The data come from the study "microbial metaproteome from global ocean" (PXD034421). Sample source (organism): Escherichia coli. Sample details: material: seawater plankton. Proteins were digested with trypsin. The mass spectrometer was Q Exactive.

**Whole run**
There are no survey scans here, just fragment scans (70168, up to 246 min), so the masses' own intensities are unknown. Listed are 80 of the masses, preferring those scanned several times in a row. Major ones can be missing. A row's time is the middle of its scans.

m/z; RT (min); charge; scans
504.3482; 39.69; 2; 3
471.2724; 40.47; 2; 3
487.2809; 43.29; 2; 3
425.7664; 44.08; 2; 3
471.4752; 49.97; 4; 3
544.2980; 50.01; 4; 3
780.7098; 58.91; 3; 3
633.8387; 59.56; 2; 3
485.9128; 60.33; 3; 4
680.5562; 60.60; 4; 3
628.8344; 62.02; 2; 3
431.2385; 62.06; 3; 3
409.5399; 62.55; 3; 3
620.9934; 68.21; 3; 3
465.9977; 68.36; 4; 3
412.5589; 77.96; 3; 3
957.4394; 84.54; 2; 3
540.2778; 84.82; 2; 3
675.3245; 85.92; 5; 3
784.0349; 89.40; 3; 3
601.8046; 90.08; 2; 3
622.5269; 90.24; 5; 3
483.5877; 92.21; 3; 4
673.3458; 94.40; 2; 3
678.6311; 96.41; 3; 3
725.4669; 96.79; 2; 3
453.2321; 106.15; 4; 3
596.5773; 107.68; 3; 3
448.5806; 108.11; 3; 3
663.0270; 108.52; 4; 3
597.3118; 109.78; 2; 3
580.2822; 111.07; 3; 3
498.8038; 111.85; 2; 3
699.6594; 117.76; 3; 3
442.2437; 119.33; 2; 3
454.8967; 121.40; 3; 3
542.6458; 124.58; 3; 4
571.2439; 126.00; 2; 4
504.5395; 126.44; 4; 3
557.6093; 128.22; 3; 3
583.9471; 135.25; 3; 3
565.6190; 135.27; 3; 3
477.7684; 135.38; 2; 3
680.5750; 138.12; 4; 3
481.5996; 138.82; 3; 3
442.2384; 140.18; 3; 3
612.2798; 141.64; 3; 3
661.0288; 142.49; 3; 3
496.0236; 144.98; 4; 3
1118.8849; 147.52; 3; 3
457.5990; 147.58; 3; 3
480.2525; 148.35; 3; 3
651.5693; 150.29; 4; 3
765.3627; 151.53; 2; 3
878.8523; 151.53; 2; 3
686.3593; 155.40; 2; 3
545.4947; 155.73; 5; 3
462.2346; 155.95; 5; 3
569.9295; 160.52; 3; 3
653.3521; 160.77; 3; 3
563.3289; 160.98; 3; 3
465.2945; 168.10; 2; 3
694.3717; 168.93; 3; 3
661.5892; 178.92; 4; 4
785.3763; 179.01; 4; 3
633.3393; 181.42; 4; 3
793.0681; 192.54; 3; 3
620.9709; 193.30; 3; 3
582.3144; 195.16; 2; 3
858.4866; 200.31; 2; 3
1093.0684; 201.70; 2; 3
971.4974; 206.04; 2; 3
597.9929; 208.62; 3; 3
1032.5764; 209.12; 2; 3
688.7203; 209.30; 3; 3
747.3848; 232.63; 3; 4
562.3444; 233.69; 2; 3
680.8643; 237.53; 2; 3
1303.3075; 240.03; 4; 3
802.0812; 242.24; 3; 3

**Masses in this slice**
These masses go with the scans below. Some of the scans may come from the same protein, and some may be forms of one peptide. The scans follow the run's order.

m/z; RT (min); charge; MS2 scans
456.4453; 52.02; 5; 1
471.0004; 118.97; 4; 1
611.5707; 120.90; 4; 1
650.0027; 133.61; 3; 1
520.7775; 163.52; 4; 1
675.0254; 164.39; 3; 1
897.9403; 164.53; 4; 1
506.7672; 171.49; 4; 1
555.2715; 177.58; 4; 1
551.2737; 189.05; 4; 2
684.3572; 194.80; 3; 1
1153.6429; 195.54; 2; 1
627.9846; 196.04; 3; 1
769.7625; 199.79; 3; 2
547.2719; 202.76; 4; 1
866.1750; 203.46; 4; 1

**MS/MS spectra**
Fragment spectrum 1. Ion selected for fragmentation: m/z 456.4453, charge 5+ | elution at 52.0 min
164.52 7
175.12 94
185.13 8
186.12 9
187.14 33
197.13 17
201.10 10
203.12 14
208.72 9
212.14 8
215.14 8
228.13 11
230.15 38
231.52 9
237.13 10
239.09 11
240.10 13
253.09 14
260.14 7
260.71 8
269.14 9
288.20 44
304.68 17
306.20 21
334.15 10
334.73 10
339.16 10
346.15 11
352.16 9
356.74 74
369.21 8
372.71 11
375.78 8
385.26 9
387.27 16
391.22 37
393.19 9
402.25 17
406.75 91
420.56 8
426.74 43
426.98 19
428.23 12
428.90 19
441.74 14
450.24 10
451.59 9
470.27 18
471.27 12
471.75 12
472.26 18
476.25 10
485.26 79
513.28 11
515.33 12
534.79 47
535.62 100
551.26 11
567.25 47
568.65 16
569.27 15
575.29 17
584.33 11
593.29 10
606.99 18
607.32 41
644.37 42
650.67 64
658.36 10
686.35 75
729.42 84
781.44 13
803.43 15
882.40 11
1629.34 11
Leading candidate: TKVMDVHDGKVVSTHEQVLR [0.99]
Ions assigned: y1 (175.12), b2-H2O (212.14), b2 (230.15), y2 (288.20), internal DVH (352.16), y3 (387.27), y6 2+ (391.22), y7 2+ (441.74), y12 3+ (451.59), y8-H2O 2+ (476.25), y8 2+ (485.26), y4 (515.33), y9 2+ (534.79), y14 3+ (535.62), y15 3+ (568.65), b5 (575.29), y10 2+ (584.33), y16 3+ (606.99), y5 (644.37), y17 3+ (650.67), y6 (781.44)

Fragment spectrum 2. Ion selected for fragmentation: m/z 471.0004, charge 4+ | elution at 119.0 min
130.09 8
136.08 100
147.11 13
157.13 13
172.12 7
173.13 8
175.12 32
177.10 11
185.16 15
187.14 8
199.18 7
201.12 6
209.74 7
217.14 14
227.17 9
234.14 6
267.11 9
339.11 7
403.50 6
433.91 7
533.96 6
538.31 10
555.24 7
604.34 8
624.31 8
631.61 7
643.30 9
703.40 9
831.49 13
Leading candidate: KDVDNAYMIKVELQSK [0.90]
Ions assigned: y1-NH3 (130.09), imm Y (136.08), y1 (147.11), y2 (234.14), y9 2+ (538.31), b5-NH3 (555.24), y5 (604.34), b6 (643.30), y6 (703.40), y7 (831.49)

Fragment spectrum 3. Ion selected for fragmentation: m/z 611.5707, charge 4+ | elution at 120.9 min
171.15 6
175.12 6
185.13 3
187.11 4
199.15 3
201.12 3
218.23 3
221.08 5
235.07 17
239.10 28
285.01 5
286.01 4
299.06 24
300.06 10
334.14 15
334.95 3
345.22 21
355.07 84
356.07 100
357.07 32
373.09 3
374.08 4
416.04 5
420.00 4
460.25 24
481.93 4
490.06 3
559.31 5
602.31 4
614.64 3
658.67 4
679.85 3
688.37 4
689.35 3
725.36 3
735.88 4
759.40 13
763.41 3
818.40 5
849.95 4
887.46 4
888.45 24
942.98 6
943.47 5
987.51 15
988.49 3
Leading candidate: TKYEHELALRQTVEADVN(deam)GLR [0.90]
Ions assigned: y1 (175.12), y3 (345.22), y4 (460.25), y5 (559.31), y12 2+ (679.85), b12 2+ (735.88), y14-NH3 2+ (763.41), b14 2+ (849.95), b16 2+ (942.98)

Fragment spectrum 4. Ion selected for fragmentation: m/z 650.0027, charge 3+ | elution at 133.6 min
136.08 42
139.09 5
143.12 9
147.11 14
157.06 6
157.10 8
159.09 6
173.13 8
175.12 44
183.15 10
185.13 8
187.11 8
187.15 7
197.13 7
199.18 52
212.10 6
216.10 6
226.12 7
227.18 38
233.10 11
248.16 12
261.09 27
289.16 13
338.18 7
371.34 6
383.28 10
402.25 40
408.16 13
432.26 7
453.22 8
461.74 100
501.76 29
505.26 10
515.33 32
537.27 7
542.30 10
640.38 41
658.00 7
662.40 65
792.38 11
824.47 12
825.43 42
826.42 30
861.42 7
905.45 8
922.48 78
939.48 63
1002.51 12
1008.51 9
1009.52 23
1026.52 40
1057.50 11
Leading candidate: IIRQEPSDSPM(diox)FIINR [0.90]
Ions assigned: y1 (175.12), a2 (199.18), b2 (227.18), internal PM(diox)-CO (233.10), internal PM(diox) (261.09), y2 (289.16), b3 (383.28), y3 (402.25), internal PM(diox)F (408.16), y7 2+ (461.74), y8 2+ (505.26), y4 (515.33), b5 (640.38), y5 (662.40), b7 (824.47), y6 (825.43), y14 2+ (861.42), y7-NH3 (905.45), y7 (922.48), b8 (939.48), b9-H2O (1008.51), y8 (1009.52), b9 (1026.52)

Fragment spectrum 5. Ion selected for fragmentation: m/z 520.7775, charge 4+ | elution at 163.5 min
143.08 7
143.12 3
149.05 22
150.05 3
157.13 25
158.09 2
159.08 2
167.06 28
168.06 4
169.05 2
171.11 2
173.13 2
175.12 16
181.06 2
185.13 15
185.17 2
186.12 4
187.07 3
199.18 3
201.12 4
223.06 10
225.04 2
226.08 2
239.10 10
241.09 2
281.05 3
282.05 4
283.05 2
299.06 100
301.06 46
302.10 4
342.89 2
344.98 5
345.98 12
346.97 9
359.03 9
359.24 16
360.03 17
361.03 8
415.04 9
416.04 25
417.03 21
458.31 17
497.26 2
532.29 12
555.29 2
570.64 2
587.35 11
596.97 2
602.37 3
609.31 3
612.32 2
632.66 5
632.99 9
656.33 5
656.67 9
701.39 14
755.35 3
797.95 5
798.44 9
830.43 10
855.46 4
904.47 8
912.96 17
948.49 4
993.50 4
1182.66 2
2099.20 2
Leading candidate: LAADDFRLK(cam)YENEVALR [0.70]
Ions assigned: a2 (157.13), y1-NH3 (158.09), y1 (175.12), b2 (185.13), internal ADD (302.10), y3 (359.24), y4 (458.31), y8 2+ (497.26), y12 3+ (532.29), y13 3+ (570.64), y5 (587.35), internal FRLK(cam) (602.37), y15 3+ (632.66), y15 3+ M+1 (632.99), y16 3+ (656.33), y16 3+ M+1 (656.67), y6 (701.39), y12 2+ (797.95), y7 (830.43), y13 2+ (855.46), y14 2+ (912.96), y15 2+ (948.49), y8 (993.50)

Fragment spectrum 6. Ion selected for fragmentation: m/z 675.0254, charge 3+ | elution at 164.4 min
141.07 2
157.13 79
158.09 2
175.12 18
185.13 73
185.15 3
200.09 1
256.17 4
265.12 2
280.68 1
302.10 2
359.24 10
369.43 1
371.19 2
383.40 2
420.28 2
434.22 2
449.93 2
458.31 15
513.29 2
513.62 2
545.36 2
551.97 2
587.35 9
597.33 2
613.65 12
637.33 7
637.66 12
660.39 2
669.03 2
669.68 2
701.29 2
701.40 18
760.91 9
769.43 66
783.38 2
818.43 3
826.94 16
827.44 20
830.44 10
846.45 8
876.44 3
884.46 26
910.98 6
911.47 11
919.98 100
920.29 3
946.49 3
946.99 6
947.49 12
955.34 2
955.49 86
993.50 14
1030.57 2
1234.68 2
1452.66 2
Leading candidate: LAADDFRLKYENEVALR [0.99]
Ions assigned: a2 (157.13), y1-NH3 (158.09), y1 (175.12), b2 (185.13), b3 (256.17), internal ADD (302.10), y3 (359.24), b4 (371.19), y4 (458.31), internal FRLK (545.36), y5 (587.35), b10 2+ (597.33), y15 3+ (613.65), y16 3+ (637.33), y16 3+ M+1 (637.66), prec-H2O 3+ (669.03), y6 (701.40), y12-NH3 2+ (760.91), y12 2+ (769.43), b13 2+ (783.38), y13-NH3 2+ (818.43), y13 2+ (826.94), y13 2+ M+1 (827.44), y7 (830.44), y14 2+ (884.46), y15-H2O 2+ (910.98), y15-NH3 2+ (911.47), y15 2+ (919.98), y16-H2O 2+ (946.49), y16-NH3 2+ (946.99), y16-NH3 2+ M+1 (947.49), y16 2+ (955.49), y8 (993.50), b9 (1030.57), y10 (1234.68)

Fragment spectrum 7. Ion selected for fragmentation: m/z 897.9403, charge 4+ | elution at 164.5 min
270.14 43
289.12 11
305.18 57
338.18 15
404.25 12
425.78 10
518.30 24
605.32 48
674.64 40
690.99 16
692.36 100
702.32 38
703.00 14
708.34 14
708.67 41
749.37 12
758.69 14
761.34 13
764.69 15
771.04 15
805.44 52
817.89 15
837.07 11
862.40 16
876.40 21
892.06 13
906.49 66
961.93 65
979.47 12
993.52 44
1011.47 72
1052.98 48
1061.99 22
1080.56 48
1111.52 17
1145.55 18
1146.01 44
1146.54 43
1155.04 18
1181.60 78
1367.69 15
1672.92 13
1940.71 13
Leading candidate: KLLEGEEC(cam)RM(ox)SGDLSSNVTVSVTSSTISSNVASK [0.99]
Ions assigned: internal SSN (289.12), y3 (305.18), y4 (404.25), y5 (518.30), y6 (605.32), b18 3+ (674.64), y7 (692.36), b19 3+ (708.34), b13 2+ (761.34), y8 (805.44), b14 2+ (817.89), b23 3+ (837.07), y9 (906.49), b17 2+ (961.93), y10 (993.52), b18 2+ (1011.47), b19-H2O 2+ (1052.98), b19 2+ (1061.99), y11 (1080.56), b20 2+ (1111.52), b21-H2O 2+ (1146.01), b21-NH3 2+ (1146.54), b21 2+ (1155.04), y12 (1181.60), y14 (1367.69)

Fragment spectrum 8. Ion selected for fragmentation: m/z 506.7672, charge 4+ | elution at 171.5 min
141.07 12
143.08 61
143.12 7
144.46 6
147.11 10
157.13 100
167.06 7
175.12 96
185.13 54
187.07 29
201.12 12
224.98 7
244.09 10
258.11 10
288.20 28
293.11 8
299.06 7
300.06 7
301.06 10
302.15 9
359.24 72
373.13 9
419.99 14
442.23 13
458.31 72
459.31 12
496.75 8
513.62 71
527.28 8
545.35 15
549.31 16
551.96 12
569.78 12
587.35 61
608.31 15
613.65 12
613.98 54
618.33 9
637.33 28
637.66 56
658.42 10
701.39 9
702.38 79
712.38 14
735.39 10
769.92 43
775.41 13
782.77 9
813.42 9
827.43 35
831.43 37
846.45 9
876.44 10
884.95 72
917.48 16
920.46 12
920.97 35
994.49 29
Compared with scan 6, the neutral mass is about 0.99 Da heavier. The peaks in common include that scan's b2, y1, y3, y4 and y5. Moved by the same mass, divided by the ion's charge: scan 6's y6 to 702.38, y7 to 831.43, y8 to 994.49, y12 2+ to 769.92, y13 2+ to 827.43.
Leading candidate: LAADDFRLKYEN(deam)EVALR [0.99]
Ions assigned: internal AA (143.08), a2 (157.13), y1 (175.12), b2 (185.13), internal AD (187.07), internal AAD (258.11), y2 (288.20), internal YE (293.11), y3 (359.24), internal AADD (373.13), y4 (458.31), y12 3+ (513.62), y13 3+ (551.96), y5 (587.35), y15 3+ (613.98), y10 2+ (618.33), y16 3+ (637.66), y6 (702.38), y12 2+ (769.92), y7-H2O (813.42), y13 2+ (827.43), y7 (831.43), y14-NH3 2+ (876.44), y14 2+ (884.95), y15 2+ (920.46), y8 (994.49)

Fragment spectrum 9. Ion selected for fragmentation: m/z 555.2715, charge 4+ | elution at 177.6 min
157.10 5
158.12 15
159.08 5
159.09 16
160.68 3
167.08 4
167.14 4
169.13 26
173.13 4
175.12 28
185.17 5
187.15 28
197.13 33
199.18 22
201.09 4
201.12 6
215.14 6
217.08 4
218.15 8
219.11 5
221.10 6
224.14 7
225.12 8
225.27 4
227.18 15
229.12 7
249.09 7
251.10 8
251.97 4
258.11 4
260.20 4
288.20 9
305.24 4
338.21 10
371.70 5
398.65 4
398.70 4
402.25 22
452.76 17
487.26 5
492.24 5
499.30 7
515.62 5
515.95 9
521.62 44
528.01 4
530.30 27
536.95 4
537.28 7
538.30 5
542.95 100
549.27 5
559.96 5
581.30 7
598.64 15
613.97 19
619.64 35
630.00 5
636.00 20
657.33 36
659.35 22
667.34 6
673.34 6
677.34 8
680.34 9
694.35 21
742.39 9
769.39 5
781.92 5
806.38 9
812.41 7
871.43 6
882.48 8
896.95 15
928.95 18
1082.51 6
Leading candidate: M(ox)TLDDFRIKFEM(ox)EQNLR [0.99]
Ions assigned: y1 (175.12), a2 (221.10), b2 (249.09), y2 (288.20), y3 (402.25), y4 (530.30), y12 3+ (542.95), y13 3+ (581.30), y14 3+ (619.64), y15 3+ (657.33), y5 (659.35), y6-CH4SO (742.39), y6 (806.38), y13 2+ (871.43), y14-CH4SO 2+ (896.95), y14 2+ (928.95), y8 (1082.51)

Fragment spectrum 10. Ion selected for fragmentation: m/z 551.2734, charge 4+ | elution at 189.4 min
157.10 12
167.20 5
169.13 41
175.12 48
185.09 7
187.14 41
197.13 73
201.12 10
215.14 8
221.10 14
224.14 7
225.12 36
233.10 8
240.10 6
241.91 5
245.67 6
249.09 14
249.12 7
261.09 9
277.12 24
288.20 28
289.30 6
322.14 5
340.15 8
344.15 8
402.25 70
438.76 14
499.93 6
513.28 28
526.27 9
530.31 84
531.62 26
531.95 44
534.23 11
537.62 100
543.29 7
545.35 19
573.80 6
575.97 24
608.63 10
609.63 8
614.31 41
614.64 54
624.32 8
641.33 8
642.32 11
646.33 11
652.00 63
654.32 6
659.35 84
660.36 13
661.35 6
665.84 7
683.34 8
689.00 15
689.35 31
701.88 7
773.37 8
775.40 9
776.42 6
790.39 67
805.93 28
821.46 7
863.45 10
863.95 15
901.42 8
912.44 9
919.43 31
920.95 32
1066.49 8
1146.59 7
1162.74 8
Against scan 9, the neutral mass is about 15.99 Da lighter. Recurring here: that scan's b2, y1, y2, y3, y4 and y5. Shifted by that mass, divided by the ion's charge: that scan's y6 to 790.39, y8 to 1066.49, y12 3+ to 537.62, y13 2+ to 863.45, y13 3+ to 575.97.
Leading candidate: M(ox)TLDDFRIKFEMEQNLR [0.99]
Ions assigned: y1 (175.12), b2-CH4SO (185.09), internal TL-CO (187.14), internal TL-H2O (197.13), internal TL (215.14), a2 (221.10), internal EM-CO (233.10), b2 (249.09), internal FE-CO (249.12), internal EM (261.09), internal FE (277.12), y2 (288.20), internal LDD (344.15), y3 (402.25), y4-NH3 (513.28), y4 (530.31), internal DDFR (534.23), y12 3+ (537.62), y13 3+ (575.97), y14 3+ (614.31), y14 3+ M+1 (614.64), y5-H2O (641.33), b10 2+ (642.32), y15 3+ (652.00), y5 (659.35), y6 (790.39), y12 2+ (805.93), y13 2+ (863.45), y13 2+ M+1 (863.95), y7-H2O (901.42), y14-NH3 2+ (912.44), y7 (919.43), y14 2+ (920.95), y8 (1066.49)

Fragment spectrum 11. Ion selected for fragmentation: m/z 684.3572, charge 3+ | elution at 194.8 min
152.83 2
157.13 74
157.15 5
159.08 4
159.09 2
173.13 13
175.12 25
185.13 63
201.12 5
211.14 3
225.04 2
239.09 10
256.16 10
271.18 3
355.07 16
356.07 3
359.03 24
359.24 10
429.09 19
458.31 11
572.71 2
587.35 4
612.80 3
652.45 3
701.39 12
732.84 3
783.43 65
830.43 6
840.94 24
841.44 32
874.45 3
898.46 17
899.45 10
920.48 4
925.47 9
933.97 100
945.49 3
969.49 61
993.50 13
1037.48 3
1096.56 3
Against scan 6, this peptide measures about 28.00 Da heavier. The peaks in common include that scan's b3, y1, y3, y4, y5, y6, y7 and y8. Moved by the same mass, divided by the ion's charge: that scan's y12 2+ to 783.43, y13 2+ to 840.94, y14 2+ to 898.46, y15 2+ to 933.97, y16 2+ to 969.49.
Leading candidate: LAADDFRLK(fo)YENEVALR [0.85]
Ions assigned: a2 (157.13), y1 (175.12), b2 (185.13), b3 (256.16), y2-NH3 (271.18), y3 (359.24), y4 (458.31), y5 (587.35), y6 (701.39), y12 2+ (783.43), y7 (830.43), y13 2+ (840.94), y13 2+ M+1 (841.44), y14 2+ (898.46), y15-NH3 2+ (925.47), y15 2+ (933.97), y16 2+ (969.49), y8 (993.50)

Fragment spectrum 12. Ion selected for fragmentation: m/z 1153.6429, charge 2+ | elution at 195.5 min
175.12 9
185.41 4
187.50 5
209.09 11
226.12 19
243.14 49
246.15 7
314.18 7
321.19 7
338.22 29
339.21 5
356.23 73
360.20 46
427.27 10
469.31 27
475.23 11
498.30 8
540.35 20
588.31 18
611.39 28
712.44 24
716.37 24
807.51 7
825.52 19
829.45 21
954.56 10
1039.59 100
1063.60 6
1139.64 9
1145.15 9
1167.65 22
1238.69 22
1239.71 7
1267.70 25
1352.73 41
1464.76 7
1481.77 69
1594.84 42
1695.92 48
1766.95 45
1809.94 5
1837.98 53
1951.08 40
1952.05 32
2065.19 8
Leading candidate: NKIIAATIENAQPILQIDNAR [0.99]
Ions assigned: y1 (175.12), b2-NH3 (226.12), b2 (243.14), y2 (246.15), b3-H2O (338.22), b3-NH3 (339.21), b3 (356.23), y3 (360.20), b4 (469.31), y4 (475.23), b5 (540.35), y5 (588.31), b6 (611.39), b7 (712.44), y6 (716.37), b8-H2O (807.51), b8 (825.52), y7 (829.45), b9 (954.56), y9 (1039.59), b11 (1139.64), y10 (1167.65), y11 (1238.69), a12 (1239.71), b12 (1267.70), y12 (1352.73), y13-NH3 (1464.76), y13 (1481.77), y14 (1594.84), y15 (1695.92), y16 (1766.95), y17 (1837.98)

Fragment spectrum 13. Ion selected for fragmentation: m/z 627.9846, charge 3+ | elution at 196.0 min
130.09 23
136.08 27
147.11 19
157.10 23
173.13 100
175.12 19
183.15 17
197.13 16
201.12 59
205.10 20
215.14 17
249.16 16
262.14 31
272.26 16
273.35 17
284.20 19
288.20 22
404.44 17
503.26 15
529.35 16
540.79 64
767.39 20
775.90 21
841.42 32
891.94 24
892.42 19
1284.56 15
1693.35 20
Leading candidate: VTMQNLN(deam)DRLASYLDK [0.70] or VTMQN(deam)LNDRLASYLDK [0.10] or VTMQ(deam)NLNDRLASYLDK [0.05]
Too few site-determining ions to place the modification firmly.
Ions assigned for the leading candidate: y1-NH3 (130.09), imm Y (136.08), y1 (147.11), a2 (173.13), b2 (201.12), y2 (262.14), y9 2+ (540.79), y13-NH3 2+ (767.39), y13 2+ (775.90), y14 2+ (841.42), y15 2+ (891.94)

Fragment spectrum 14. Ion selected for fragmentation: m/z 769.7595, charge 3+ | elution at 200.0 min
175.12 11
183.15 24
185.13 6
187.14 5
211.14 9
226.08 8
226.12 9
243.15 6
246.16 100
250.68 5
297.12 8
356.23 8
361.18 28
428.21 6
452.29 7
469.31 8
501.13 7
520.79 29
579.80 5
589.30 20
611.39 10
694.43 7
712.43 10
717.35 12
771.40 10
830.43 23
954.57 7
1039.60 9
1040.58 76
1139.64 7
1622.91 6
Against scan 12, the neutral mass is about 0.99 Da heavier. Recurring here: scan 12's b3, b4, b6, b7, b9, b11, y1 and y2. Shifted by that mass: that scan's y3 to 361.18, y5 to 589.30, y6 to 717.35, y7 to 830.43, y9 to 1040.58.
Leading candidate: NKIIAATIENAQPILQIDN(deam)AR [0.99]
Ions assigned: y1 (175.12), internal PI-CO (183.15), internal IA (185.13), internal PI (211.14), b2-NH3 (226.12), b2 (243.15), y2 (246.16), b3 (356.23), y3 (361.18), internal IENA (428.21), b4-NH3 (452.29), b4 (469.31), y9 2+ (520.79), y5 (589.30), b6 (611.39), b7-H2O (694.43), b7 (712.43), y6 (717.35), y7 (830.43), b9 (954.57), y9 (1040.58), b11 (1139.64)

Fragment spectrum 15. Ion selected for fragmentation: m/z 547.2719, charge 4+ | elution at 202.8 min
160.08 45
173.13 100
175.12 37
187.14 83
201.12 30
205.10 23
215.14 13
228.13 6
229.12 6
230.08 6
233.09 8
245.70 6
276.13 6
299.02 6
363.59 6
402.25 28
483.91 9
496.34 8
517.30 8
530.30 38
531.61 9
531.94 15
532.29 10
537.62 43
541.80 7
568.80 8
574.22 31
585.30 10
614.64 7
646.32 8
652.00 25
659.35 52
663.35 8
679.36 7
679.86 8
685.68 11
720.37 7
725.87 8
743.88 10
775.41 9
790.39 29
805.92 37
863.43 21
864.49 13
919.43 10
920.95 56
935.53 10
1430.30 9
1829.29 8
Relative to scan 10, the neutral mass is about 16.01 Da lighter. The peaks in common include scan 10's y5, y6, y7, y12 2+, y12 3+, y13 2+, y14 2+ and y15 3+.
Leading candidate: MTLDDFRIKFEMEQNLR [0.99]
Ions assigned: y1 (175.12), internal TL-CO (187.14), internal LD-CO (201.12), a2 (205.10), internal TL (215.14), internal NL (228.13), internal LD (229.12), b2 (233.09), y3 (402.25), y4 (530.30), internal DFRI (532.29), y12 3+ (537.62), y15 3+ (652.00), y5 (659.35), y16 3+ (685.68), y6 (790.39), y12 2+ (805.92), y13 2+ (863.43), y7 (919.43), y14 2+ (920.95)

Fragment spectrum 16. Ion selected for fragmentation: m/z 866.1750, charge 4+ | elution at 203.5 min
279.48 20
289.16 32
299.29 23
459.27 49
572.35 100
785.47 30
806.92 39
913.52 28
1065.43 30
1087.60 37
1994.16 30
Leading candidate: LEKEIETYHNLLEGGQEDFESSGAGK(fo)IGLGGR [0.40]
Ions assigned: y3 (289.16), y5 (459.27), y6 (572.35), y8 (785.47), b13 2+ (806.92), y10 (913.52), y12 (1087.60)

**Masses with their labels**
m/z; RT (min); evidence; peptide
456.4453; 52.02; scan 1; TKVMDVHDGKVVSTHEQVLR
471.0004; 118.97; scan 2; KDVDNAYMIKVELQSK
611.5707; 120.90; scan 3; TKYEHELALRQTVEADVN(deam)GLR
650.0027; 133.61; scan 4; IIRQEPSDSPM(diox)FIINR
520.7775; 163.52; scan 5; LAADDFRLK(cam)YENEVALR (uncertain)
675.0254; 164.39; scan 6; LAADDFRLKYENEVALR
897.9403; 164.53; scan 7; KLLEGEEC(cam)RM(ox)SGDLSSNVTVSVTSSTISSNVASK
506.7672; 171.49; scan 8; LAADDFRLKYEN(deam)EVALR
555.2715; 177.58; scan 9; M(ox)TLDDFRIKFEM(ox)EQNLR
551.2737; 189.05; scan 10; M(ox)TLDDFRIKFEMEQNLR
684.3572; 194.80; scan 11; LAADDFRLK(fo)YENEVALR
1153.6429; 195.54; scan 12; NKIIAATIENAQPILQIDNAR
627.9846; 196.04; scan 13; VTMQNLN(deam)DRLASYLDK (site uncertain)
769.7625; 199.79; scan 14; NKIIAATIENAQPILQIDN(deam)AR
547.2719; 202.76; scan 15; MTLDDFRIKFEMEQNLR
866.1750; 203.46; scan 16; LEKEIETYHNLLEGGQEDFESSGAGK(fo)IGLGGR (only a guess)